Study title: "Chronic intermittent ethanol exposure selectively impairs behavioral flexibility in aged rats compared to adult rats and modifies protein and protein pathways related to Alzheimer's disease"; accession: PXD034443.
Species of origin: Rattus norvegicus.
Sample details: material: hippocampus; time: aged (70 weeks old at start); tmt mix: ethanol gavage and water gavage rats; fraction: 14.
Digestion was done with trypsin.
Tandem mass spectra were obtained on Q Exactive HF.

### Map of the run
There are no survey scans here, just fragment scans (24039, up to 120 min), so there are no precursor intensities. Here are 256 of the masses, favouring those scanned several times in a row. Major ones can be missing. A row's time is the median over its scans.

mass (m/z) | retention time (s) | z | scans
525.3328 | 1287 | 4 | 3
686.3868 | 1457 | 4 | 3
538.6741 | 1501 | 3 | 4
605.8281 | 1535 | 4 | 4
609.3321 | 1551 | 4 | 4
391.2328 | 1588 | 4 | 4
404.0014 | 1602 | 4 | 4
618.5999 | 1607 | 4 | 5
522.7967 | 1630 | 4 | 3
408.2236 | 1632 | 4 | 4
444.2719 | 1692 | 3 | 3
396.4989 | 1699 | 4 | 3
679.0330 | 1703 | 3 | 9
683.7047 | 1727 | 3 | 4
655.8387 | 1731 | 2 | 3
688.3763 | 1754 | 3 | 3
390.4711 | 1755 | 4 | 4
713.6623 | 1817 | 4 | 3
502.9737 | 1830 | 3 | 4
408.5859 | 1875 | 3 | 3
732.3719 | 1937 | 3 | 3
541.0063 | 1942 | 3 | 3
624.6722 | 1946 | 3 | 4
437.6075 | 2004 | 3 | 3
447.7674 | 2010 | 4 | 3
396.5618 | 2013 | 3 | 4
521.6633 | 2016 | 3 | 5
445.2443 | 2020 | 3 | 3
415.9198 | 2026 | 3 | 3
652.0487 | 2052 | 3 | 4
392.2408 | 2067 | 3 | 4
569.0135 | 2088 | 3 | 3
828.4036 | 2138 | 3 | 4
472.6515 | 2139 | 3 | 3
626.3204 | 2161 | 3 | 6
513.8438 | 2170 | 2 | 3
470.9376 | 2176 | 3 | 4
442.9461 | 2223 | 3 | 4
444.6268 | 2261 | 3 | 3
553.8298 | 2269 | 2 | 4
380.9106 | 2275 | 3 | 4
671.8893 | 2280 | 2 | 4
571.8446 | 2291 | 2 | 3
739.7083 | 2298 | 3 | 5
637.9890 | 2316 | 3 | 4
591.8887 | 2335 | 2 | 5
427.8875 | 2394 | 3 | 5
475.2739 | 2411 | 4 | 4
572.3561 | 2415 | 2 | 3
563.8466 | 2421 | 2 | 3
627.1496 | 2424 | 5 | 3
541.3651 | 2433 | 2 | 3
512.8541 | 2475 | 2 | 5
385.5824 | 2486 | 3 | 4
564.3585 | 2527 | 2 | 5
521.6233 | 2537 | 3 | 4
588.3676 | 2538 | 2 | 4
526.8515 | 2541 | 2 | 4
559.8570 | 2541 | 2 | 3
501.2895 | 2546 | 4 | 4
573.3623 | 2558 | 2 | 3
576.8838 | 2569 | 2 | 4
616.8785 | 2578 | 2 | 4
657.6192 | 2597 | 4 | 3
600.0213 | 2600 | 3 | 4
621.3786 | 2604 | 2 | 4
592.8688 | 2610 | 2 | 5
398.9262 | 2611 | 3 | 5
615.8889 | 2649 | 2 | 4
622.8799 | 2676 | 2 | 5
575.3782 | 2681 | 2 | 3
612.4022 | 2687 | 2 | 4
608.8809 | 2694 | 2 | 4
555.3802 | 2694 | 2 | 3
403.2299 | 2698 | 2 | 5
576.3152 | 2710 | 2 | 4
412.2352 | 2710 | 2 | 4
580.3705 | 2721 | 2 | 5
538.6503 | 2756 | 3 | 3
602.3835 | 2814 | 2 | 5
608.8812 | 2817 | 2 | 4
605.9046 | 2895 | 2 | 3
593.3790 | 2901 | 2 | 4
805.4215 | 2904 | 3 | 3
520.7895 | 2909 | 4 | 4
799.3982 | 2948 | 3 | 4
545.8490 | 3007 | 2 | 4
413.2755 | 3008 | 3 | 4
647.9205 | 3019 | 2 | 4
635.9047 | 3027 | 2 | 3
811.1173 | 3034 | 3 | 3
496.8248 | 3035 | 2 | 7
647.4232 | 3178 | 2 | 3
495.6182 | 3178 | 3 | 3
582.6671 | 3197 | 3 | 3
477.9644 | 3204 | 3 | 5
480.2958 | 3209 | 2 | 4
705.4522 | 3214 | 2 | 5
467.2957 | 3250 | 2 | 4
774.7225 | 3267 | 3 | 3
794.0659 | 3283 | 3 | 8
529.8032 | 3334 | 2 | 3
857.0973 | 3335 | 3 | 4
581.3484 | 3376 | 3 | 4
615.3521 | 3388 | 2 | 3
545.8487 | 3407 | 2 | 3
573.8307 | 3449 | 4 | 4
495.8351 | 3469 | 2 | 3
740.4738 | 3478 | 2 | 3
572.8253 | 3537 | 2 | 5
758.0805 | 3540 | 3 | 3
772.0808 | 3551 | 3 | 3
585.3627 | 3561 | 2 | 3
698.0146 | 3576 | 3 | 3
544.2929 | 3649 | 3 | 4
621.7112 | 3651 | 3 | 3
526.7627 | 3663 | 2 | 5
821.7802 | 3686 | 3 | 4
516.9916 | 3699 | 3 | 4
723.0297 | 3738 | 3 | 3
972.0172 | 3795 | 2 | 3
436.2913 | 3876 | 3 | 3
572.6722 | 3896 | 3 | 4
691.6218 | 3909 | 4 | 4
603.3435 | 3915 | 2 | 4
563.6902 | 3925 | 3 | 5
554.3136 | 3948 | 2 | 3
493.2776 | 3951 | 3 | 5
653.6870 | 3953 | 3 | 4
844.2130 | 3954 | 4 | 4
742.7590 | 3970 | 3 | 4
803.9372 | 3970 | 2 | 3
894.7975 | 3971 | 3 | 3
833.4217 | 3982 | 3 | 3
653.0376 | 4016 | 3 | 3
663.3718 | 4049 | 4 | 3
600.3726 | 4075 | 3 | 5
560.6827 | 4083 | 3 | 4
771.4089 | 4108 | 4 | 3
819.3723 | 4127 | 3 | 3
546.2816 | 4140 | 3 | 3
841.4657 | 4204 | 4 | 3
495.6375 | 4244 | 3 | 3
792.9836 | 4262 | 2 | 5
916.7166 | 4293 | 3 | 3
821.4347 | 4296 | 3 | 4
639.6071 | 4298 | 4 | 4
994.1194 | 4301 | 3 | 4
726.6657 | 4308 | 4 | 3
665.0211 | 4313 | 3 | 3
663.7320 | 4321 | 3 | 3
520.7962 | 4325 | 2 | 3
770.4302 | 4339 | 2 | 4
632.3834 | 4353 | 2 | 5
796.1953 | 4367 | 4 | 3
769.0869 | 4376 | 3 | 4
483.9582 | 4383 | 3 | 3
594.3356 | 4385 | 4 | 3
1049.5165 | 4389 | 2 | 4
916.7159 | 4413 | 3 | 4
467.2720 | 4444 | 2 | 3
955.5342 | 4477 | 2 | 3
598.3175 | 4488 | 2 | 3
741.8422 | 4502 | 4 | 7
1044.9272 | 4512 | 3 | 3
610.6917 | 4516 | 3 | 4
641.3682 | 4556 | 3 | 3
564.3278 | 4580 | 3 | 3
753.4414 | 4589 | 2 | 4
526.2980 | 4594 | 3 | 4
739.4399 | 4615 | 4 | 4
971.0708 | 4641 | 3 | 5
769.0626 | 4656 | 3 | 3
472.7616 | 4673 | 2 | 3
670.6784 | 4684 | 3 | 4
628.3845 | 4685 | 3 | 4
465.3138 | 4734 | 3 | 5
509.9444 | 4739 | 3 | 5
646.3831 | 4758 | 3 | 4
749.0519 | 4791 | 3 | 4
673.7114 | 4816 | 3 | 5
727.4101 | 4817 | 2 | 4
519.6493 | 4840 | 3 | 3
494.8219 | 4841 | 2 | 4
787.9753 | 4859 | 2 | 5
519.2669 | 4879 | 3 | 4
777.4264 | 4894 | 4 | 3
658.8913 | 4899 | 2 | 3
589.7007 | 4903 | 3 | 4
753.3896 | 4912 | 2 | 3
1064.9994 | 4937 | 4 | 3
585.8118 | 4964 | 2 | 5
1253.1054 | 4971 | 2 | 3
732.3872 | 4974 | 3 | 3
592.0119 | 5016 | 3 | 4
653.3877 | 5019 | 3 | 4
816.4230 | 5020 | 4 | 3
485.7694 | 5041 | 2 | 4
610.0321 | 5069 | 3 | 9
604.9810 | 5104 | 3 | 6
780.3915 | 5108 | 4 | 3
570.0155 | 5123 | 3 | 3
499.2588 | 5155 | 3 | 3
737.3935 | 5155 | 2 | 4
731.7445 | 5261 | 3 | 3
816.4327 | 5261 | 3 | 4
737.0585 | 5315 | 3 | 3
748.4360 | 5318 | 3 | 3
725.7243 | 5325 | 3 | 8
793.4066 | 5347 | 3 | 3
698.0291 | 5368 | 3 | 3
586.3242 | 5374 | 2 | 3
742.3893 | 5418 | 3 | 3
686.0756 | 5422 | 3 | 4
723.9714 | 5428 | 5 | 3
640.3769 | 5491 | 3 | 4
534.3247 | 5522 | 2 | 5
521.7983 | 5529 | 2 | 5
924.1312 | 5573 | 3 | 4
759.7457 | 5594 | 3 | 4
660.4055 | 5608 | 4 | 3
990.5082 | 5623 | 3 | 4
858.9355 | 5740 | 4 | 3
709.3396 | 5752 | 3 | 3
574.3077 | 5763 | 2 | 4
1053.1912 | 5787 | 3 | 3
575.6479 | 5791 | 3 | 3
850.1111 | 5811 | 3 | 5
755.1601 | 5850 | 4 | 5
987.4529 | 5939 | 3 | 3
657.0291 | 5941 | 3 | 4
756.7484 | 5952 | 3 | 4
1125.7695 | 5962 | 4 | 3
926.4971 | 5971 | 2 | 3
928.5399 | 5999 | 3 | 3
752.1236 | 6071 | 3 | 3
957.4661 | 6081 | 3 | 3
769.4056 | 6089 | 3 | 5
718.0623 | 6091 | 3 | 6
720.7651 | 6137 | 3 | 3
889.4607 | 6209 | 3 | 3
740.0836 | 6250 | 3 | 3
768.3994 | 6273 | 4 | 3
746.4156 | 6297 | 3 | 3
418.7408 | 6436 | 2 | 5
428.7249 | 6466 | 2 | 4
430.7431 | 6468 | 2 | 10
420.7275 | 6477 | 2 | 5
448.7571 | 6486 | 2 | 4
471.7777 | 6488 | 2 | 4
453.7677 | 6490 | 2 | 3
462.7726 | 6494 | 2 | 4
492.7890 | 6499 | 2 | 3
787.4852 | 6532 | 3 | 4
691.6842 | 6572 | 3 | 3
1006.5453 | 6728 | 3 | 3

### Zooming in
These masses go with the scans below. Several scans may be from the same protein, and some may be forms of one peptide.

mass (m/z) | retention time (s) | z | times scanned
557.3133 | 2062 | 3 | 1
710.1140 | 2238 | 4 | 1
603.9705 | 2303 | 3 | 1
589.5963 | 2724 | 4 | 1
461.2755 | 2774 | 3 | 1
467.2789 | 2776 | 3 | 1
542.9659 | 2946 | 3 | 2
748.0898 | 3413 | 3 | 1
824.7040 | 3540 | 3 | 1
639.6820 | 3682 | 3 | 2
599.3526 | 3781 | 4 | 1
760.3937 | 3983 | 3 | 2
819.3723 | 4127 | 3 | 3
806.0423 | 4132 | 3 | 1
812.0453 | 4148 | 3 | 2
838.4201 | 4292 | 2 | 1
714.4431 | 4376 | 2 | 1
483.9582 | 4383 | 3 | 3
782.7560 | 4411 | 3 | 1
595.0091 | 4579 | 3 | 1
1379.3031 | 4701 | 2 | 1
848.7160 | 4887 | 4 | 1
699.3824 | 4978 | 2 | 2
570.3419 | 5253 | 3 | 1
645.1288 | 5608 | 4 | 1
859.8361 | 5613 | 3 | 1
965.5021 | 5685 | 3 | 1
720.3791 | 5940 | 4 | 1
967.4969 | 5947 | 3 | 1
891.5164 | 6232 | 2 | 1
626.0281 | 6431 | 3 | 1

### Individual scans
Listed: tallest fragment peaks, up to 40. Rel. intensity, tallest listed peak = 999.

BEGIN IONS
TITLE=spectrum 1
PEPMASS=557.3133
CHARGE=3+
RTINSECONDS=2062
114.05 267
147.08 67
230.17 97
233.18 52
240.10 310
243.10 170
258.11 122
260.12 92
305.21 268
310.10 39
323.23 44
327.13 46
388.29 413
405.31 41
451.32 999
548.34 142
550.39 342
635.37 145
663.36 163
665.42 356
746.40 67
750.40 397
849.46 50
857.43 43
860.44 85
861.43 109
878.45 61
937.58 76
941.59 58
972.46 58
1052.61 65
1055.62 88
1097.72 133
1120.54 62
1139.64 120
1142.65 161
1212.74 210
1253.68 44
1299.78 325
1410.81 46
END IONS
Sequences that fit:
1) (+42.01)-AEQSDK(+304.21)DVK(+304.21) | very strong, 99%
Peaks accounted for: b1 = 114.05, int EQ-H2O = 240.10, b2 = 243.10, int EQ = 258.11, cleaved tag = 305.21, y1 = 451.32, int DK(+304.21) = 548.34, y2 = 550.39, int SDK(+304.21) = 635.37, int DK(+304.21)D = 663.36, y3 = 665.42, int SDK(+304.21)D = 750.40, y4 = 1097.72, b7 = 1120.54, y5 = 1212.74, y6 = 1299.78, y7-NH3 = 1410.81

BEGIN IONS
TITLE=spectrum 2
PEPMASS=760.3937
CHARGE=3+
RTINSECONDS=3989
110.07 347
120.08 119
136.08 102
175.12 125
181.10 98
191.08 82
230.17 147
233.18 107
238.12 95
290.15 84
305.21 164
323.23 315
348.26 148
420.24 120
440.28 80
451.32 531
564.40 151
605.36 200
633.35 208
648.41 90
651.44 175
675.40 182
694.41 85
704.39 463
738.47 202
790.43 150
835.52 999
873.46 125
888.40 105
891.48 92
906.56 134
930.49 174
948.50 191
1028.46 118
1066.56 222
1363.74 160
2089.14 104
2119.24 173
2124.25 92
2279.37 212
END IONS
Sequences that fit:
1) (+304.21)-STS(+79.97)IDTGPTEAPSSLK(+304.21) | weak, 60%
2) (+304.21)-S(+79.97)TSIDTGPTEAPSSLK(+304.21) | very weak, 20%
3) (+304.21)-ST(+79.97)SIDTGPTEAPSSLK(+304.21) | very weak, 15%
Same sequence; the site is what is uncertain.
Fragments explained for the first candidate: cleaved tag = 305.21, y1 = 451.32, y2 = 564.40, y3 = 651.44, b4-H3PO4 = 675.40, y4 = 738.47, b5-H3PO4 = 790.43, y5 = 835.52, b5 = 888.40, b6-H3PO4 = 891.48, y6 = 906.56, b7-H3PO4 = 948.50, b7-H2O = 1028.46

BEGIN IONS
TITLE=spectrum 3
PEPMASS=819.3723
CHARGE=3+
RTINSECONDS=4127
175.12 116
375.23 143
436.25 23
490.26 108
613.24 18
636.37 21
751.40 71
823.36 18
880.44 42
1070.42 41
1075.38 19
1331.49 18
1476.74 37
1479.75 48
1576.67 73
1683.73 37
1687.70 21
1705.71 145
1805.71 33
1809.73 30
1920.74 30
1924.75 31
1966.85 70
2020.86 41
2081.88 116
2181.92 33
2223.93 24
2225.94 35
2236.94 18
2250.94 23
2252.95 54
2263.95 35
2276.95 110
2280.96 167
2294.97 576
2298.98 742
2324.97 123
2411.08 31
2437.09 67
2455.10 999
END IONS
Sequences that fit: no confident match

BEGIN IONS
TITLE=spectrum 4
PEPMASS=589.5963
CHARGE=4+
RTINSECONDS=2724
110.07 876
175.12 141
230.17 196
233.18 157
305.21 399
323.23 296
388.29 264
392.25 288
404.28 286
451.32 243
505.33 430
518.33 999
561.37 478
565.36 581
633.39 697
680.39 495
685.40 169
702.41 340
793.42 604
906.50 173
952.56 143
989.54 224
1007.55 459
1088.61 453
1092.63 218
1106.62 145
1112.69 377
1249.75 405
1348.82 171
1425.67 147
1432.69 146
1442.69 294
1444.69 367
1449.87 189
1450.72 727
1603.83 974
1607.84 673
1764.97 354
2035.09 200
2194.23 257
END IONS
Sequences that fit:
1) (+304.21)-SIQC(+57.02)LTVHK(+304.21)N(+0.98)GGK(+304.21) | very strong, 99%
Peaks accounted for: immonium H = 110.07, cleaved tag = 305.21, b1 = 392.25, y1 = 451.32, b2 = 505.33, y3 = 565.36, b3 = 633.39, y4 = 680.39, int HK(+304.21)N(+0.98) = 685.40, b4 = 793.42, b5 = 906.50, b6-H2O = 989.54, b6 = 1007.55, b7-H2O = 1088.61, b7 = 1106.62, y5 = 1112.69, y6 = 1249.75, y7 = 1348.82, y8 = 1449.87

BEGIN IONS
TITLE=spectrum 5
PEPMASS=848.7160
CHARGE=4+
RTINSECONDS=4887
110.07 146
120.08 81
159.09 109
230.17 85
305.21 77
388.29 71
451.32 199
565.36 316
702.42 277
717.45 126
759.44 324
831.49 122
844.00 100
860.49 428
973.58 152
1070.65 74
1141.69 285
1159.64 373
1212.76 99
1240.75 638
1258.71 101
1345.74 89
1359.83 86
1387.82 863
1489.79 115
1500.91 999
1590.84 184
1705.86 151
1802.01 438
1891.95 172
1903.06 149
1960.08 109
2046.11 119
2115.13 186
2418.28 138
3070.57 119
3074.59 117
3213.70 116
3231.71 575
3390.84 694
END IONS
Sequences that fit:
1) (+304.21)-EK(+304.21)FGAVFLWDTGSSVGEITGHNK(+304.21) | very strong, 98%
Peaks accounted for: immonium H = 110.07, immonium F = 120.08, immonium W = 159.09, cleaved tag = 305.21, y1 = 451.32, y2 = 565.36, y3 = 702.42, y4 = 759.44, b9^2+ = 844.00, y5 = 860.49, y6 = 973.58, b4 = 1070.65, b5 = 1141.69, y8 = 1159.64, a6 = 1212.76, b6 = 1240.75, y9 = 1258.71, y10 = 1345.74, a7 = 1359.83, b7 = 1387.82, y12 = 1489.79, b8 = 1500.91, y13 = 1590.84, y14 = 1705.86, b10 = 1802.01, y15 = 1891.95, b11 = 1903.06, b12 = 1960.08

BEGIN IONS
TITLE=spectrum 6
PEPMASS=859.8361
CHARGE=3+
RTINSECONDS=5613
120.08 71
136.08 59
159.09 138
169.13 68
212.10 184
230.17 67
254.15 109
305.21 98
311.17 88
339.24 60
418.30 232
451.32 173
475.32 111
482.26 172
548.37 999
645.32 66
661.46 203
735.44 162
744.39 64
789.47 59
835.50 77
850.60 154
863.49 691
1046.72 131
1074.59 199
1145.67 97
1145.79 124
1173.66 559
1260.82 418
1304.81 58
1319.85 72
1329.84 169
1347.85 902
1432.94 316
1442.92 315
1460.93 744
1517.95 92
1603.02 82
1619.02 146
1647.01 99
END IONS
Sequences that fit:
1) (+304.21)-IGPYQPNVPVGIDYVIPK(+304.21) | very strong, 99%
Peaks accounted for: immonium Y = 136.08, int PVG = 254.15, cleaved tag = 305.21, int PNV = 311.17, b1 = 418.30, y1 = 451.32, b2 = 475.32, int PVGID = 482.26, y2 = 548.37, int PVGIDY = 645.32, y3 = 661.46, b4 = 735.44, a5 = 835.50, b5 = 863.49, b7 = 1074.59, a8 = 1145.67, b8 = 1173.66

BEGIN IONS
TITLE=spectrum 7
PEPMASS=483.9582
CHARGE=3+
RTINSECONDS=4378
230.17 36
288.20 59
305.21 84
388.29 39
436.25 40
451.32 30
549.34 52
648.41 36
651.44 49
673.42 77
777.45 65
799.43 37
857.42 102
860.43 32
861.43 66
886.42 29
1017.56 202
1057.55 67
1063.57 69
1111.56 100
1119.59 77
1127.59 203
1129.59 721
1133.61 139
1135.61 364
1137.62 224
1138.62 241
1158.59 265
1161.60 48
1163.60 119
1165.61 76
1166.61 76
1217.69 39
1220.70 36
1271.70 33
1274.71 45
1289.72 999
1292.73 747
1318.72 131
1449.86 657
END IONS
Sequences that fit:
1) (+304.21)-MLVELSK(+304.21) plus a sodium ion in place of a proton (+21.982 Da), site not determined | weak, 40%
Peaks accounted for: cleaved tag = 305.21, b1 = 436.25, y1 = 451.32, b2 = 549.34, b3 = 648.41, y3 = 651.44, b4 = 799.43, precursor = 1449.86

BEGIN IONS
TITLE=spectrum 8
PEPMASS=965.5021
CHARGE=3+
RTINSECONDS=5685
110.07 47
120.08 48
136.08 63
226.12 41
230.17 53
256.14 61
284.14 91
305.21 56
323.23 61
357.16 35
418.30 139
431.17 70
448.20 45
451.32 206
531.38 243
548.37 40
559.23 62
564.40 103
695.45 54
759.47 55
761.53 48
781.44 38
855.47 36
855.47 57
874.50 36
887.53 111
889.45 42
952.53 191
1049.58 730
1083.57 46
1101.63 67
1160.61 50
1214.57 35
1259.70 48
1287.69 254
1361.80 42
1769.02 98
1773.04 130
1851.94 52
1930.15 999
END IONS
Sequences that fit:
1) (+304.21)-LLPMQVDGEPWM(+15.99)QPPC(+57.02)MIK(+304.21) | very strong, 99%
Peaks accounted for: int QP = 226.12, int PW-CO = 256.14, int PW = 284.14, cleaved tag = 305.21, int PMQ = 357.16, b1 = 418.30, int PWM(+15.99) = 431.17, y1 = 451.32, b2 = 531.38, int PWM(+15.99)Q = 559.23, y2 = 564.40, y3 = 695.45, b4 = 759.47, y4 = 855.47, b5 = 887.53, y5 = 952.53, y6 = 1049.58, b7 = 1101.63, y7-NH3 = 1160.61, a9 = 1259.70, b9 = 1287.69

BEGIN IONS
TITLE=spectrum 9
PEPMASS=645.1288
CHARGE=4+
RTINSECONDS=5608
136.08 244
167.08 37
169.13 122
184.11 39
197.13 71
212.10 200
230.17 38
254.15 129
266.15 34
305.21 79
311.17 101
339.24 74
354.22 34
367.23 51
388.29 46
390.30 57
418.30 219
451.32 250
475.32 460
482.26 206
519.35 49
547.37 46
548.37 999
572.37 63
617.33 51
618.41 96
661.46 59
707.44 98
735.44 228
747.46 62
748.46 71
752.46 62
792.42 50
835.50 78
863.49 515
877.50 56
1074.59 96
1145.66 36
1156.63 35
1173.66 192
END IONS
Same neutral mass as scan 6, in a different charge state and at about the same time. The peaks in common include scan 6's b2, b4, b5, b7, b8, y1, y2 and y3.
Sequences that fit:
1) (+304.21)-IGPYQPNVPVGIDYVIPK(+304.21) | very strong, 99%
Peaks accounted for: immonium Y = 136.08, int VP-CO = 169.13, int PN-CO = 184.11, int VP = 197.13, int PN = 212.10, int PVG = 254.15, cleaved tag = 305.21, int PNV = 311.17, int PVGI = 367.23, a1 = 390.30, b1 = 418.30, y1 = 451.32, b2 = 475.32, int PVGID = 482.26, y2 = 548.37, b3 = 572.37, y3 = 661.46, a4 = 707.44, b4 = 735.44, y11^2+ = 752.46, a5 = 835.50, b5 = 863.49, b7 = 1074.59, a8 = 1145.66, b8-NH3 = 1156.63, b8 = 1173.66

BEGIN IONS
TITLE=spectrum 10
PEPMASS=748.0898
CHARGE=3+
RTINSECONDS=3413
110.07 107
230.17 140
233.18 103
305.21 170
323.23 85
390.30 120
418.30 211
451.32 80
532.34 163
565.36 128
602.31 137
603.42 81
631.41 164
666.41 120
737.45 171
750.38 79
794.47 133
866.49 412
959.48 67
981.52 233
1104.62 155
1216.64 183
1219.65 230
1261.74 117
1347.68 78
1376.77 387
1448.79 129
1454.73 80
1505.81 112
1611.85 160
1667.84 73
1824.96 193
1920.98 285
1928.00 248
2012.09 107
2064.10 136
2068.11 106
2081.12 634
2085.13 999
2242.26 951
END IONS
Sequences that fit: unidentified

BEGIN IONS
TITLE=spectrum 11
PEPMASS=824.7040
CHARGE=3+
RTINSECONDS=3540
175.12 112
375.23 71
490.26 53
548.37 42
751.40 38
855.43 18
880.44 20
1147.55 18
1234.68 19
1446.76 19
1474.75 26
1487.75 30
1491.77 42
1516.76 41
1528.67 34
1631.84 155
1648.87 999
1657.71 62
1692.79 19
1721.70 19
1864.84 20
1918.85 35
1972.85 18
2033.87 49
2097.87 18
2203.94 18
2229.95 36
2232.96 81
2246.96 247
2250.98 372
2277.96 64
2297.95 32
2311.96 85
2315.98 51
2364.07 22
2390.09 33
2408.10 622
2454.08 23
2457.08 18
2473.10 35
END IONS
Sequences that fit:
1) (+304.21)-MTVDESGQLVSC(+57.02)SM(+15.99)DDTVR with a sodium ion in place of a proton (+21.982 Da) (unlocalised) | very weak, 35%
Peaks accounted for: y1 = 175.12, y3 = 375.23, y4 = 490.26, b4 = 751.40, y15-CH4SO = 1657.71, y15 = 1721.70, b15-CH4SO = 1918.85, y18-CH4SO = 1972.85, b16-CH4SO = 2033.87, b16 = 2097.87

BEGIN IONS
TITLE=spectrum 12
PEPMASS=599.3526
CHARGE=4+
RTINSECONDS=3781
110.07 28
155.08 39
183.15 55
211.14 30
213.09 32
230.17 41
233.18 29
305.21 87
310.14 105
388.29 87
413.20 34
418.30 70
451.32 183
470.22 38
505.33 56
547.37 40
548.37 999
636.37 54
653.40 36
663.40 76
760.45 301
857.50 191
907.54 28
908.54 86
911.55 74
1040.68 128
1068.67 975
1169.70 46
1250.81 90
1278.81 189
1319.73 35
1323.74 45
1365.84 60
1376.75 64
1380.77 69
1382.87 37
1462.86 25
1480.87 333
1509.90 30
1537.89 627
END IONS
Sequences that fit:
1) (+304.21)-LSMK(+304.21)PLSDGPPDPK(+304.21) | very strong, 99%
Peaks accounted for: int GP = 155.08, int PL-CO = 183.15, int PL = 211.14, int PD = 213.09, cleaved tag = 305.21, int PPD = 310.14, int PLSD = 413.20, b1 = 418.30, y1 = 451.32, int PLSDG = 470.22, b2 = 505.33, y2 = 548.37, b3 = 636.37, y3 = 663.40, y4 = 760.45, y5 = 857.50, a4 = 1040.68, b4 = 1068.67, a6 = 1250.81, b6 = 1278.81, b7 = 1365.84, b8-H2O = 1462.86, b8 = 1480.87, a9 = 1509.90, b9 = 1537.89

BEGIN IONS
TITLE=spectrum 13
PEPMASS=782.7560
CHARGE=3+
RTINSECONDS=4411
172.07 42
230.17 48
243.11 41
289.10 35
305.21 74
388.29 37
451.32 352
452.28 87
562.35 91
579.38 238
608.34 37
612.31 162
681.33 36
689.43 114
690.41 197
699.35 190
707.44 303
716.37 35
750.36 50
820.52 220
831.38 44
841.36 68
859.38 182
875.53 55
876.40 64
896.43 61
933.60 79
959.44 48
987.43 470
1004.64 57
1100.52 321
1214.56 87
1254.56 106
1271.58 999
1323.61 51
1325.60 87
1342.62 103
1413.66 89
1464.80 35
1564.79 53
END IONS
Sequences that fit:
1) (+304.21)-FC(+57.02)SC(+57.02)QLNGAALIQQK(+304.21) | weak, 50%
2) (+304.21)-FC(+57.02)SC(+57.02)QLNGAALLQQK(+304.21) | weak, 50%
Mass alone cannot separate the I and L versions.
Fragments explained for the first candidate: int NG = 172.07, int NGA = 243.11, int C(+57.02)Q = 289.10, cleaved tag = 305.21, y1 = 451.32, b1 = 452.28, y2-NH3 = 562.35, y2 = 579.38, b2 = 612.31, b3-H2O = 681.33, y3-H2O = 689.43, y3-NH3 = 690.41, b3 = 699.35, y3 = 707.44, y4 = 820.52, a4 = 831.38, b4-H2O = 841.36, b4 = 859.38, y5 = 933.60, a5 = 959.44, b5 = 987.43, y6 = 1004.64, b6 = 1100.52, b7 = 1214.56, b8-NH3 = 1254.56, b8 = 1271.58, b9-NH3 = 1325.60, b9 = 1342.62, b10 = 1413.66

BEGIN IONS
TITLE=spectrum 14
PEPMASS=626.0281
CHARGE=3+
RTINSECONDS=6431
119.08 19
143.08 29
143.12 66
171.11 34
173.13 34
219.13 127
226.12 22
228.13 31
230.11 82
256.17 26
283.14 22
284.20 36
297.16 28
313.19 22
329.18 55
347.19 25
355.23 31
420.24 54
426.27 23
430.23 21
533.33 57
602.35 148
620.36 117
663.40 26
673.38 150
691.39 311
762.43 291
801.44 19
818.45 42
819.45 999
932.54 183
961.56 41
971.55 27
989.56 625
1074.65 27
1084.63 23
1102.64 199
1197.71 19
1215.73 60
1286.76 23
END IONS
Sequences that fit:
1) (+304.21)-DLSAAGIGLLAAATQSL | very strong, 99%
Peaks accounted for: int AA = 143.08, int GI-CO = 143.12, int GI = 171.11, y2 = 219.13, int GIG = 228.13, int TQ = 230.11, int LAA = 256.17, int IGL = 284.20, int AAGI = 313.19, y3-H2O = 329.18, y3 = 347.19, int GLLA = 355.23, b1 = 420.24, y4-H2O = 430.23, b2 = 533.33, b3-H2O = 602.35, b3 = 620.36, a4 = 663.40, b4-H2O = 673.38, b4 = 691.39, b5 = 762.43, b6-H2O = 801.44, b6 = 819.45, b7 = 932.54, a8 = 961.56, b8-H2O = 971.55, b8 = 989.56, a9 = 1074.65, b9-H2O = 1084.63, b9 = 1102.64, b10-H2O = 1197.71, b10 = 1215.73, b11 = 1286.76

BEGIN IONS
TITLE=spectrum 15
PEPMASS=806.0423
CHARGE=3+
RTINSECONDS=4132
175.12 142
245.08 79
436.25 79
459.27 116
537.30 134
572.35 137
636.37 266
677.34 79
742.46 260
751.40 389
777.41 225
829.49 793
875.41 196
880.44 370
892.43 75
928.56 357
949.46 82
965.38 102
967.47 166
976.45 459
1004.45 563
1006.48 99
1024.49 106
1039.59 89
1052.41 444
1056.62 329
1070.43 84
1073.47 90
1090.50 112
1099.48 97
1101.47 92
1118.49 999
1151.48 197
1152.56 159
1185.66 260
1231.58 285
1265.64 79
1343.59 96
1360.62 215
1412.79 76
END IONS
Sequences that fit:
1) (+304.21)-MTVDESGQLVSC(+57.02)SMDDT(-18.01)VR | very weak, 30%
2) (+304.21)-MTVDESGQLVSC(+57.02)S(-18.01)MDDTVR | very weak, 25%
3) (+304.21)-MTVDESGQLVSC(+57.02)SMD(-18.01)DTVR | very weak, 10%
4) (+304.21)-MTVDESGQLVSC(+57.02)SMDD(-18.01)TVR | very weak, 10%
Same sequence; the site is what is uncertain.
Fragments explained for the first candidate: y1 = 175.12, b1 = 436.25, b2 = 537.30, b3 = 636.37, b4 = 751.40, b5 = 880.44, b6-H2O = 949.46, y8 = 965.38, b6 = 967.47, b7-H2O = 1006.48, b7 = 1024.49, y9 = 1052.41, y10 = 1151.48, b8 = 1152.56, b9 = 1265.64

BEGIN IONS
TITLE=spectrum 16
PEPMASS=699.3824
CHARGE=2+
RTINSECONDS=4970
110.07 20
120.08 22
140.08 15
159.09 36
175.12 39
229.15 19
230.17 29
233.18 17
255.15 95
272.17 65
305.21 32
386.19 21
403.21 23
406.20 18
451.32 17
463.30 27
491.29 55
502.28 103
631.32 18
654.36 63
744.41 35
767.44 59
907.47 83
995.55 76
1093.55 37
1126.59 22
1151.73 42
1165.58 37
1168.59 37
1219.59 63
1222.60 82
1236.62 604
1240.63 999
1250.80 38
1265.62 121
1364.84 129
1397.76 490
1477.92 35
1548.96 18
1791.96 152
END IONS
Sequences that fit:
1) (+304.21)-WYLEVMPR | very strong, 99%
Peaks accounted for: immonium W = 159.09, y1 = 175.12, y2-NH3 = 255.15, y2 = 272.17, cleaved tag = 305.21, y3-NH3 = 386.19, y3 = 403.21, int YLE = 406.20, a1 = 463.30, b1 = 491.29, y4 = 502.28, y5 = 631.32, b2 = 654.36, y6 = 744.41, b3 = 767.44, y7 = 907.47, b5 = 995.55, b6 = 1126.59, precursor = 1397.76

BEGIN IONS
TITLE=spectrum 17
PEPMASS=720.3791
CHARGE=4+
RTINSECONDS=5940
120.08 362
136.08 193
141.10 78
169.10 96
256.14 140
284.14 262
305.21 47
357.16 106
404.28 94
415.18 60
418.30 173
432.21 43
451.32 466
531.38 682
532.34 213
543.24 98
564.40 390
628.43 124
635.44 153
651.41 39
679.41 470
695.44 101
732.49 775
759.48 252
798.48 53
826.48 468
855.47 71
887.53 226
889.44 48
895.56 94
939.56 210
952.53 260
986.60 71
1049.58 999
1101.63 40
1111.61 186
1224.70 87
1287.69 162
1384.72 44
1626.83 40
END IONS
Relative to scan 8, the neutral mass is about 16.00 Da lighter. The peaks in common include scan 8's b7, b9, y1, y2, y3, y4, y5 and y6.
Sequences that fit:
1) (+304.21)-LLPMQVDGEPWMQPPC(+57.02)MIK(+304.21) | very strong, 99%
Peaks accounted for: int PW-CO = 256.14, int PW = 284.14, cleaved tag = 305.21, int PMQ = 357.16, int PWM = 415.18, b1 = 418.30, y1 = 451.32, b2 = 531.38, int PWMQ = 543.24, y2 = 564.40, b3 = 628.43, y3 = 695.44, b4 = 759.48, y4 = 855.47, b5 = 887.53, y12^2+ = 889.44, y5 = 952.53, b6 = 986.60, y6 = 1049.58, b7 = 1101.63, b9 = 1287.69

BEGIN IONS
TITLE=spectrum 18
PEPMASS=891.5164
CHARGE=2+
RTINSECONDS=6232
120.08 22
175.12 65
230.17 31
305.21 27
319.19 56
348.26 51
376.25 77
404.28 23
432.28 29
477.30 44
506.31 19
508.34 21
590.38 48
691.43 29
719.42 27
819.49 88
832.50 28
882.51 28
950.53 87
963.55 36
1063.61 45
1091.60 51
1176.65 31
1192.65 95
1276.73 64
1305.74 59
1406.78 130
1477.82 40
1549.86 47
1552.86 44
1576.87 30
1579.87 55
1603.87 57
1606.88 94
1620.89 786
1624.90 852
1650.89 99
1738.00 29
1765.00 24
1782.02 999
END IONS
Sequences that fit:
1) (+304.21)-ATLTQMLNVIFAR | very strong, 99%
Peaks accounted for: immonium F = 120.08, y1 = 175.12, cleaved tag = 305.21, a1 = 348.26, b1 = 376.25, b2 = 477.30, y4 = 506.31, b3 = 590.38, b4 = 691.43, y6 = 719.42, b5 = 819.49, y7 = 832.50, precursor-H2O^2+ = 882.51, b6 = 950.53, y8 = 963.55, b7 = 1063.61, y9 = 1091.60, y10 = 1192.65, b9 = 1276.73, y11 = 1305.74, y12 = 1406.78, precursor = 1782.02

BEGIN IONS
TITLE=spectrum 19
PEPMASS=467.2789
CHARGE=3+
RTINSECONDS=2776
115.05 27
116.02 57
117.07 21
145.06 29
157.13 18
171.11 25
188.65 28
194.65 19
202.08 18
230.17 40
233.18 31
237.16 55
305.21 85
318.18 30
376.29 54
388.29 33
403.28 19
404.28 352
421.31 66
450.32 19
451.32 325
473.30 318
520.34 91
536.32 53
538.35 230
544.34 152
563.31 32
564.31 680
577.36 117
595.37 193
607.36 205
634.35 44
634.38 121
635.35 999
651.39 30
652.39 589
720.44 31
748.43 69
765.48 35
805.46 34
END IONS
Sequences that fit:
1) (+304.21)-VC(+57.02)ALGGSK(+304.21) | very strong, 99%
Peaks accounted for: int GG = 115.05, int GS-CO = 117.07, int GS = 145.06, int LG = 171.11, int GGS = 202.08, cleaved tag = 305.21, a1 = 376.29, b1 = 404.28, y1 = 451.32, y2-H2O = 520.34, a2 = 536.32, y2 = 538.35, b2 = 564.31, y3-H2O = 577.36, y3 = 595.37, a3 = 607.36, y4-H2O = 634.38, b3 = 635.35, y4 = 652.39, a4 = 720.44, b4 = 748.43, y5 = 765.48, b5 = 805.46

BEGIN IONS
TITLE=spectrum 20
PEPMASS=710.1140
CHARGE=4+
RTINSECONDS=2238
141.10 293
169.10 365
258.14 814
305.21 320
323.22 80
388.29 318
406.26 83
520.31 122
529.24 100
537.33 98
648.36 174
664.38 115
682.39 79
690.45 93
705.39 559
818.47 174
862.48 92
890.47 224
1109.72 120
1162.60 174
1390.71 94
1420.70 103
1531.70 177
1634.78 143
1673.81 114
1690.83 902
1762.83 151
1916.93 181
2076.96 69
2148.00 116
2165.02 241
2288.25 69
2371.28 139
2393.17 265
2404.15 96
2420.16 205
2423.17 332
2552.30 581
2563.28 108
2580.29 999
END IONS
Sequences that fit:
1) (+304.21)-TNQGLQTDQREDPEC(+57.02)AK(+304.21)PAA | very strong, 99%
Peaks accounted for: int PA-CO = 141.10, int PA = 169.10, y3 = 258.14, cleaved tag = 305.21, b1 = 406.26, b2 = 520.31, int DQRE = 529.24, b3 = 648.36, int C(+57.02)AK(+304.21) = 664.38, y4 = 690.45, b4 = 705.39, b5 = 818.47, int PEC(+57.02)AK(+304.21) = 890.47, b8 = 1162.60, b12-NH3 = 1673.81, b12 = 1690.83, b14 = 1916.93, b15 = 2076.96, b16 = 2148.00, a17 = 2552.30, b17-NH3 = 2563.28, b17 = 2580.29

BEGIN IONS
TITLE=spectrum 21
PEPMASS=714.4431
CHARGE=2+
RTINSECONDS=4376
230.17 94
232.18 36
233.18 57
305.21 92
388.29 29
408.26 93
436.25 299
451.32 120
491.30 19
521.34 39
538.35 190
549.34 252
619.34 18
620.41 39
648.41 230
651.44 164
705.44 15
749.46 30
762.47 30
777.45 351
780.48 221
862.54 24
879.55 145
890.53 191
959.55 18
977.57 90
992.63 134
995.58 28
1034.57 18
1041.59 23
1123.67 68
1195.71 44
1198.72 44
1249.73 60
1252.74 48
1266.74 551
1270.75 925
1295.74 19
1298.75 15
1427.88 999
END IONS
Sequences that fit:
1) (+304.21)-MLVELSK(+304.21) | very strong, 99%
Peaks accounted for: cleaved tag = 305.21, a1 = 408.26, b1 = 436.25, y1 = 451.32, a2 = 521.34, y2 = 538.35, b2 = 549.34, a3 = 620.41, b3 = 648.41, y3 = 651.44, precursor-H2O^2+ = 705.44, a4 = 749.46, y4-H2O = 762.47, b4 = 777.45, y4 = 780.48, a5 = 862.54, y5 = 879.55, b5 = 890.53, b6-H2O = 959.55, b6 = 977.57, y6 = 992.63, precursor = 1427.88

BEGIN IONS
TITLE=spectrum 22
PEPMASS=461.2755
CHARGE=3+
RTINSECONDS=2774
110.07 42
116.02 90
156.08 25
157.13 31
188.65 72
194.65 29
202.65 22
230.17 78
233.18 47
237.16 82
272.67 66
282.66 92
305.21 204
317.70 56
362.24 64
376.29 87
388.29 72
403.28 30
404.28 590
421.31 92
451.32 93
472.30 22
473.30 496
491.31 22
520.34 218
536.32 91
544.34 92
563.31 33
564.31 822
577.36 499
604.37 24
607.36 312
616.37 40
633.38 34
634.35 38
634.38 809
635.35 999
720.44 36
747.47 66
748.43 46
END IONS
Relative to scan 19, the neutral mass is about 18.01 Da lighter. Recurring here: that scan's b1, b2, b3, b4 and y1. Shifted by that mass: scan 19's y2 to 520.34, y3 to 577.36, y4 to 634.38, y5 to 747.47.
Sequences that fit:
1) (+304.21)-VC(+57.02)ALGGS(-18.01)K(+304.21) | strong, 90%
Peaks accounted for: cleaved tag = 305.21, y4^2+ = 317.70, a1 = 376.29, b1 = 404.28, y1 = 451.32, y2 = 520.34, a2 = 536.32, b2 = 564.31, y3 = 577.36, a3 = 607.36, y4-H2O = 616.37, y4 = 634.38, b3 = 635.35, a4 = 720.44, y5 = 747.47, b4 = 748.43

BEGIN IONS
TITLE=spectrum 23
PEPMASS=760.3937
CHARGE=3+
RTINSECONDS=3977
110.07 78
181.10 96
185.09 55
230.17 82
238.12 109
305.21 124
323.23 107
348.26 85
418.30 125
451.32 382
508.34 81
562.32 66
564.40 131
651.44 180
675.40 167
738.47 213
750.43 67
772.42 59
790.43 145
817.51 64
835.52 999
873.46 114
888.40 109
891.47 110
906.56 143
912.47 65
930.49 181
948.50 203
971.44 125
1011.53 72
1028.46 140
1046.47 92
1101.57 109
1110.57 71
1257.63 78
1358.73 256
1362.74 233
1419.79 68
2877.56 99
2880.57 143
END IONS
Sequences that fit:
1) (+304.21)-STS(+79.97)IDTGPTEAPSSLK(+304.21) | weak, 60%
2) (+304.21)-S(+79.97)TSIDTGPTEAPSSLK(+304.21) | very weak, 20%
3) (+304.21)-ST(+79.97)SIDTGPTEAPSSLK(+304.21) | very weak, 15%
Same sequence; the site is what is uncertain.
Fragments explained for the first candidate: int PS = 185.09, cleaved tag = 305.21, y1 = 451.32, b3-H3PO4 = 562.32, y2 = 564.40, y3 = 651.44, b4-H3PO4 = 675.40, y4 = 738.47, b5-H3PO4 = 790.43, y5-H2O = 817.51, y5 = 835.52, b5 = 888.40, b6-H3PO4 = 891.47, y6 = 906.56, b7-H3PO4 = 948.50, b6-H2O = 971.44, b7-H2O = 1028.46, b7 = 1046.47

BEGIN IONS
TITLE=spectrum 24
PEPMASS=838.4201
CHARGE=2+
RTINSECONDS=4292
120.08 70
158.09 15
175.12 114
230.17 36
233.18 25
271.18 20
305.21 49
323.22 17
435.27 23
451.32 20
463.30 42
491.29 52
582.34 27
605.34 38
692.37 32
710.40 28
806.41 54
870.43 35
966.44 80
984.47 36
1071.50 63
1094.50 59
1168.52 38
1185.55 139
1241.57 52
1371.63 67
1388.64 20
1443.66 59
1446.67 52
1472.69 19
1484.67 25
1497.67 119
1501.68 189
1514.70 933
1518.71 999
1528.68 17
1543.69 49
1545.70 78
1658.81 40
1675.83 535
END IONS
Sequences that fit:
1) (+304.21)-WNSNC(+57.02)QFFIR | very strong, 99%
Peaks accounted for: immonium F = 120.08, y1-NH3 = 158.09, y1 = 175.12, y2-NH3 = 271.18, cleaved tag = 305.21, y3 = 435.27, a1 = 463.30, b1 = 491.29, y4 = 582.34, b2 = 605.34, b3 = 692.37, y5 = 710.40, b4 = 806.41, y6 = 870.43, b5 = 966.44, y7 = 984.47, y8 = 1071.50, b6 = 1094.50, y9-NH3 = 1168.52, y9 = 1185.55, b7 = 1241.57, b8 = 1388.64, precursor = 1675.83

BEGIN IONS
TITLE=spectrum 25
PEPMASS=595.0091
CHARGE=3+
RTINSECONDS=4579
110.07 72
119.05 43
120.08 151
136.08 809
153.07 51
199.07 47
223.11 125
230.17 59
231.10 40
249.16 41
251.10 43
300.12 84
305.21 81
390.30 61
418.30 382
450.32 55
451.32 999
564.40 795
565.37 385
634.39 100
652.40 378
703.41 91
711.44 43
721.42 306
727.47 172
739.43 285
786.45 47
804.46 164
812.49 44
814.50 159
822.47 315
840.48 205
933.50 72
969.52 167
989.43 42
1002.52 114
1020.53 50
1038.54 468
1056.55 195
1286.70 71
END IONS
Sequences that fit:
1) (+304.21)-IFSSTESYLK(+304.21) | very strong, 99%
Peaks accounted for: immonium F = 120.08, immonium Y = 136.08, int SY-CO = 223.11, int TE = 231.10, int SY = 251.10, cleaved tag = 305.21, a1 = 390.30, b1 = 418.30, y1 = 451.32, y2 = 564.40, b2 = 565.37, b3-H2O = 634.39, b3 = 652.40, a4 = 711.44, b4-H2O = 721.42, y3 = 727.47, b4 = 739.43, a5 = 812.49, y4 = 814.50, b5-H2O = 822.47, b5 = 840.48, b6 = 969.52, b7-H2O = 1038.54, b7 = 1056.55

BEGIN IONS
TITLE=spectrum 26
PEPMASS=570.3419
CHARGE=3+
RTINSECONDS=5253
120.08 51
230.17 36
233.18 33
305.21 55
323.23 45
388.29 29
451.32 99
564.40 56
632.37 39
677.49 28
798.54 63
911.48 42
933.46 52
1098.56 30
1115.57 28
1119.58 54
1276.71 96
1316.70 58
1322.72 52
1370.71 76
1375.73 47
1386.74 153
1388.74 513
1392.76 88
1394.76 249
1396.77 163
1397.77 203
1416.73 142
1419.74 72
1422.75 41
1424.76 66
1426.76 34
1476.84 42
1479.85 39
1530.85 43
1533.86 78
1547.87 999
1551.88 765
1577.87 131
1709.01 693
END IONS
Sequences that fit:
1) (+304.21)-NSYLEVLLK(+304.21) + a sodium ion in place of a proton (+21.982 Da) (site open) | weak, 40%
Peaks accounted for: cleaved tag = 305.21, y1 = 451.32, y2 = 564.40, y3 = 677.49, b5 = 933.46, precursor = 1709.01

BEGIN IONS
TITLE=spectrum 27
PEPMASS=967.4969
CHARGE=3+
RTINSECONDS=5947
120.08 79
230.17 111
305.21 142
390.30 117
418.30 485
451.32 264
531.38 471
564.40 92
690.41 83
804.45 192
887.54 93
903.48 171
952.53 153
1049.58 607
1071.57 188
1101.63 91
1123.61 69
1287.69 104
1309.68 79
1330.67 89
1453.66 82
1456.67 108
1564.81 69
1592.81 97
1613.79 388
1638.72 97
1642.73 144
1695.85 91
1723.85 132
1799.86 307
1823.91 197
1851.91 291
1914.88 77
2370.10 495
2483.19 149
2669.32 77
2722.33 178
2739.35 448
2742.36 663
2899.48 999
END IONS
Compared with scan 17, the neutral mass is about 21.98 Da heavier. The peaks in common include that scan's b1, b2, b5, b7, y1, y2, y5 and y6. Shifted by that mass: scan 17's b9 to 1309.68.
Sequences that fit:
1) (+304.21)-LLPMQVDGEPWMQPPC(+57.02)MIK(+304.21) and a sodium ion in place of a proton (+21.982 Da), position not fixed by the fragments | strong, 90%
Peaks accounted for: cleaved tag = 305.21, a1 = 390.30, b1 = 418.30, y1 = 451.32, b2 = 531.38, y2 = 564.40, b5 = 887.54, y5 = 952.53, y6 = 1049.58, b7 = 1101.63, b9 = 1309.68, a11 = 1564.81, b11 = 1592.81, a12 = 1695.85, b12 = 1723.85, y12 = 1799.86, a13 = 1823.91, b13 = 1851.91, y13 = 1914.88, y17 = 2370.10, y18 = 2483.19

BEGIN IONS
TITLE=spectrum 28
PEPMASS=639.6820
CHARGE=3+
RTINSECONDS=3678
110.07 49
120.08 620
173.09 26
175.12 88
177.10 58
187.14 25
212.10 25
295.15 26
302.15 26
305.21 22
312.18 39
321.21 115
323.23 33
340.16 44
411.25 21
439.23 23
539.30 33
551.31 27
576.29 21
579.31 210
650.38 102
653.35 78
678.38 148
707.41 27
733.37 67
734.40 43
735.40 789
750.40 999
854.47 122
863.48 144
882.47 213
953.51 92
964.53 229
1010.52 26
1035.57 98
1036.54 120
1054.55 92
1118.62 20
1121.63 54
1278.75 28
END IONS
Sequences that fit:
1) (+304.21)-Q(-17.03)YVGFATLPNQVHR | moderate, 75%
Peaks accounted for: immonium H = 110.07, immonium F = 120.08, int AT = 173.09, y1 = 175.12, int PN = 212.10, y2-NH3 = 295.15, cleaved tag = 305.21, y2 = 312.18, int PNQ = 340.16, y3 = 411.25, int PNQV = 439.23, y4 = 539.30, a2 = 551.31, int PNQVH = 576.29, b2 = 579.31, a3 = 650.38, y5 = 653.35, b3 = 678.38, a4 = 707.41, y6-NH3 = 733.37, b4 = 735.40, y6 = 750.40, a5 = 854.47, y7 = 863.48, b5 = 882.47, b6 = 953.51, y8 = 964.53, y9 = 1035.57, b7-H2O = 1036.54, b7 = 1054.55

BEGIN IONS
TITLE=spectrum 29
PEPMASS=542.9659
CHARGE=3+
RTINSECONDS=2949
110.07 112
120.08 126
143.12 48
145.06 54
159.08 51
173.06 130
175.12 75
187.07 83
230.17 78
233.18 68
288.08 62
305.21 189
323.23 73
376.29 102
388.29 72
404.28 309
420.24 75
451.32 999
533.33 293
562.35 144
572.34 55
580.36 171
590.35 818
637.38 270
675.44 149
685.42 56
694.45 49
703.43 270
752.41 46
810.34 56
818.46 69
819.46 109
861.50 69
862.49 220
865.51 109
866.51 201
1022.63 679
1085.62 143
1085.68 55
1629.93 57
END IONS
Sequences that fit:
1) (+304.21)-VEGLDGDGEK(+304.21) | very strong, 99%
Peaks accounted for: int DG-CO = 145.06, int EG-CO = 159.08, int DG = 173.06, int EG = 187.07, int DGD = 288.08, cleaved tag = 305.21, a1 = 376.29, b1 = 404.28, y1 = 451.32, b2 = 533.33, a3 = 562.35, b3-H2O = 572.34, y2 = 580.36, b3 = 590.35, y3 = 637.38, a4 = 675.44, b4-H2O = 685.42, b4 = 703.43, y4 = 752.41, b5 = 818.46

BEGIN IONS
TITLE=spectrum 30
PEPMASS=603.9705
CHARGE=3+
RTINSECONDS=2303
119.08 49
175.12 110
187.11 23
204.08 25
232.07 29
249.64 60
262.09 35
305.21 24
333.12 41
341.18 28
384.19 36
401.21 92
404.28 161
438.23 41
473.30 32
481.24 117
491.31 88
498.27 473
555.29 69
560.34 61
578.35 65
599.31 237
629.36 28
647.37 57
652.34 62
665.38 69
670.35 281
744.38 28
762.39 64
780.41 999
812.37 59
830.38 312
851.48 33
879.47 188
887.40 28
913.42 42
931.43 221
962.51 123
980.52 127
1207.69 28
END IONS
Sequences that fit:
1) (+304.21)-VSSSDVTC(+57.02)ATPPER | very strong, 99%
Peaks accounted for: y1 = 175.12, int C(+57.02)A-CO = 204.08, int C(+57.02)A = 232.07, y4^2+ = 249.64, int TC(+57.02) = 262.09, cleaved tag = 305.21, int TC(+57.02)A = 333.12, y3-NH3 = 384.19, y3 = 401.21, b1 = 404.28, b2-H2O = 473.30, y4-NH3 = 481.24, b2 = 491.31, y4 = 498.27, b3-H2O = 560.34, b3 = 578.35, y5 = 599.31, b4-H2O = 647.37, y6-H2O = 652.34, b4 = 665.38, y6 = 670.35, b5-H2O = 762.39, b5 = 780.41, y7-H2O = 812.37, y7 = 830.38, a6 = 851.48, b6 = 879.47, y8-H2O = 913.42, y8 = 931.43, b7-H2O = 962.51, b7 = 980.52

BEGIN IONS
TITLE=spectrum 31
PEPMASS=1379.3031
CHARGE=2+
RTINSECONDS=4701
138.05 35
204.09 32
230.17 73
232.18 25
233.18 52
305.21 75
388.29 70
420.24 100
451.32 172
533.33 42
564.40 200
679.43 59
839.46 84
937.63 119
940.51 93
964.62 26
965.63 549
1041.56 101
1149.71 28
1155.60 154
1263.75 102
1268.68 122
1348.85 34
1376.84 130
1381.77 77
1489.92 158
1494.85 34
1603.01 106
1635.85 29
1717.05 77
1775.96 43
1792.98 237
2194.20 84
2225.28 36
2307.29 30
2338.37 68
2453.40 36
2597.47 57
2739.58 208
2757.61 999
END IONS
Sequences that fit:
1) (+304.21)-DLK(+304.21)PSNLLLNTTC(+57.02)DLK(+304.21) | strong, 90%
2) (+304.21)-DLK(+304.21)PSNLLINTTC(+57.02)DLK(+304.21) | very weak, 10%
Mass alone cannot separate the I and L versions.
Fragments explained for the first candidate: cleaved tag = 305.21, b1 = 420.24, y1 = 451.32, b2 = 533.33, y2 = 564.40, y3 = 679.43, y4 = 839.46, a3 = 937.63, y5 = 940.51, b3 = 965.63, y6 = 1041.56, b5 = 1149.71, y7 = 1155.60, b6 = 1263.75, y8 = 1268.68, a7 = 1348.85, b7 = 1376.84, y9 = 1381.77, b8 = 1489.92, y10 = 1494.85, b9 = 1603.01, b10 = 1717.05, y13-NH3 = 1775.96, y13 = 1792.98, b14 = 2194.20, y14 = 2225.28, b15 = 2307.29, y15 = 2338.37, precursor = 2757.61

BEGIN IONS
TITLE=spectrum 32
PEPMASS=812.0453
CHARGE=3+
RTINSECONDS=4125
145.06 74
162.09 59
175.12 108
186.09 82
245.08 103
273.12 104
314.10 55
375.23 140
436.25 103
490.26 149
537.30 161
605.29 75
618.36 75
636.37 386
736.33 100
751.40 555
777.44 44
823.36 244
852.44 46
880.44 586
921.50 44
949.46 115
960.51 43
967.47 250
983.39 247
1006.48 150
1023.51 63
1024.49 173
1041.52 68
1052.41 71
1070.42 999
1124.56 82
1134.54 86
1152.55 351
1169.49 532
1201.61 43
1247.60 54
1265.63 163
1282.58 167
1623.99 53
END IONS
Sequences that fit:
1) (+304.21)-MTVDESGQLVSC(+57.02)SMDDTVR | very strong, 99%
Peaks accounted for: int SG = 145.06, y1 = 175.12, int GQ = 186.09, int DE = 245.08, int SGQ = 273.12, y3 = 375.23, b1 = 436.25, y4 = 490.26, b2 = 537.30, y5 = 605.29, b3-H2O = 618.36, b3 = 636.37, y6 = 736.33, b4 = 751.40, y7 = 823.36, a5 = 852.44, b5 = 880.44, b6-H2O = 949.46, b6 = 967.47, y8 = 983.39, b7-H2O = 1006.48, b7 = 1024.49, y9-H2O = 1052.41, y9 = 1070.42, a8 = 1124.56, b8-H2O = 1134.54, b8 = 1152.55, y10 = 1169.49, b9 = 1265.63, y11 = 1282.58

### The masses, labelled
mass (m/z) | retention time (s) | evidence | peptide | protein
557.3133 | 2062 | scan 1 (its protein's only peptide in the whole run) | (+42.01)-AEQSDK(+304.21)DVK(+304.21) | Cyb5a (rests on one peptide)
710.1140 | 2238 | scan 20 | (+304.21)-TNQGLQTDQREDPEC(+57.02)AK(+304.21)PAA | C3
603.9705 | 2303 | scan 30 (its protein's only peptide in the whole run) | (+304.21)-VSSSDVTC(+57.02)ATPPER | Rtn4rl2 (rests on one peptide)
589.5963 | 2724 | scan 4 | (+304.21)-SIQC(+57.02)LTVHK(+304.21)N(+0.98)GGK(+304.21) | Wdr1
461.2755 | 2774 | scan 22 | (+304.21)-VC(+57.02)ALGGS(-18.01)K(+304.21) | Wdr1
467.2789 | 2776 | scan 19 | (+304.21)-VC(+57.02)ALGGSK(+304.21) | Wdr1
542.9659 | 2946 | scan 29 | (+304.21)-VEGLDGDGEK(+304.21) | Lrpap1
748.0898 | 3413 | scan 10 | no label | -
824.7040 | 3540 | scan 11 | (+304.21)-MTVDESGQLVSC(+57.02)SM(+15.99)DDTVR with a sodium ion in place of a proton (+21.982 Da); the site is not settled (only a guess) | Wdr1, if the peptide is right
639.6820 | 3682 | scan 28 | (+304.21)-Q(-17.03)YVGFATLPNQVHR (uncertain) | Septin5, if the peptide is right
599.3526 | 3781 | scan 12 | (+304.21)-LSMK(+304.21)PLSDGPPDPK(+304.21) | Arfgef1
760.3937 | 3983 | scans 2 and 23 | (+304.21)-STS(+79.97)IDTGPTEAPSSLK(+304.21) (site uncertain) | Itsn1
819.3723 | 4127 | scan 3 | no label | -
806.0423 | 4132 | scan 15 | (+304.21)-MTVDESGQLVSC(+57.02)SMDDT(-18.01)VR (site uncertain) | Wdr1
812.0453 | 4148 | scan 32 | (+304.21)-MTVDESGQLVSC(+57.02)SMDDTVR | Wdr1
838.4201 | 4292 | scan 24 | (+304.21)-WNSNC(+57.02)QFFIR | Itsn1
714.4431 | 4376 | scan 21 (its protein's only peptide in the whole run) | (+304.21)-MLVELSK(+304.21) | Cct4 (rests on one peptide)
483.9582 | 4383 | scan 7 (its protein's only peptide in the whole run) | (+304.21)-MLVELSK(+304.21) with a sodium ion in place of a proton (+21.982 Da); the site is not settled (only a guess) | Cct4, if the peptide is right (rests on one peptide)
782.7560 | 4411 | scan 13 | (+304.21)-FC(+57.02)SC(+57.02)QLNGAALIQQK(+304.21) (I or L uncertain) | Itsn1
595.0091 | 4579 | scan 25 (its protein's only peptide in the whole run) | (+304.21)-IFSSTESYLK(+304.21) | Ncbp1 (rests on one peptide)
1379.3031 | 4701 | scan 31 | (+304.21)-DLK(+304.21)PSNLLLNTTC(+57.02)DLK(+304.21) | Mapk1 (or a close relative)
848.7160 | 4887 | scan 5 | (+304.21)-EK(+304.21)FGAVFLWDTGSSVGEITGHNK(+304.21) | Wdr1
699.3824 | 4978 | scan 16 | (+304.21)-WYLEVMPR | Dgkg
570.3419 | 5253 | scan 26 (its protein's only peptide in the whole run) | (+304.21)-NSYLEVLLK(+304.21) and a sodium ion in place of a proton (+21.982 Da), position not fixed by the fragments (only a guess) | Pdia6, if the peptide is right (rests on one peptide)
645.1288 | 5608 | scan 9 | (+304.21)-IGPYQPNVPVGIDYVIPK(+304.21) | a variant or close relative of Matr3
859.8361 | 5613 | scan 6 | (+304.21)-IGPYQPNVPVGIDYVIPK(+304.21) | a variant or close relative of Matr3
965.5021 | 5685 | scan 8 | (+304.21)-LLPMQVDGEPWM(+15.99)QPPC(+57.02)MIK(+304.21) | Dgkg
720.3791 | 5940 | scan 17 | (+304.21)-LLPMQVDGEPWMQPPC(+57.02)MIK(+304.21) | Dgkg
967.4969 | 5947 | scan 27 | (+304.21)-LLPMQVDGEPWMQPPC(+57.02)MIK(+304.21) and a sodium ion in place of a proton (+21.982 Da), position not fixed by the fragments | Dgkg
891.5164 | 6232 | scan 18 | (+304.21)-ATLTQMLNVIFAR | Arfgef1
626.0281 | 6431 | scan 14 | (+304.21)-DLSAAGIGLLAAATQSL | Matr3

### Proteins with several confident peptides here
- Scans 2, 13, 23 and 24: 3 peptides of Intersectin-1 (Itsn1, Q9WVE9). These scans cover residues 968-983, 1324-1338 and 1635-1644 of its 1713 residues.
- Scans 4, 5, 15, 19, 22 and 32: 4 peptides of WD repeat-containing protein 1 (Wdr1, Q5RKI0). These scans cover residues 125-147, 224-231, 322-334 and 371-389 of its 606 residues. Scan 11 may belong here too.
- Scans 6, 9 and 14: 2 peptides of Matrin-3 (Matr3, P43244) or of its close relatives.
- Scans 8, 16, 17 and 27: 2 peptides of Diacylglycerol kinase gamma (Dgkg, P49620). These scans cover residues 555-562 and 740-758 of its 788 residues.
- Scans 12 and 18: 2 peptides of Brefeldin A-inhibited guanine nucleotide-exchange protein 1 (Arfgef1, D4A631). These scans cover residues 196-208 and 430-443 of its 1846 residues.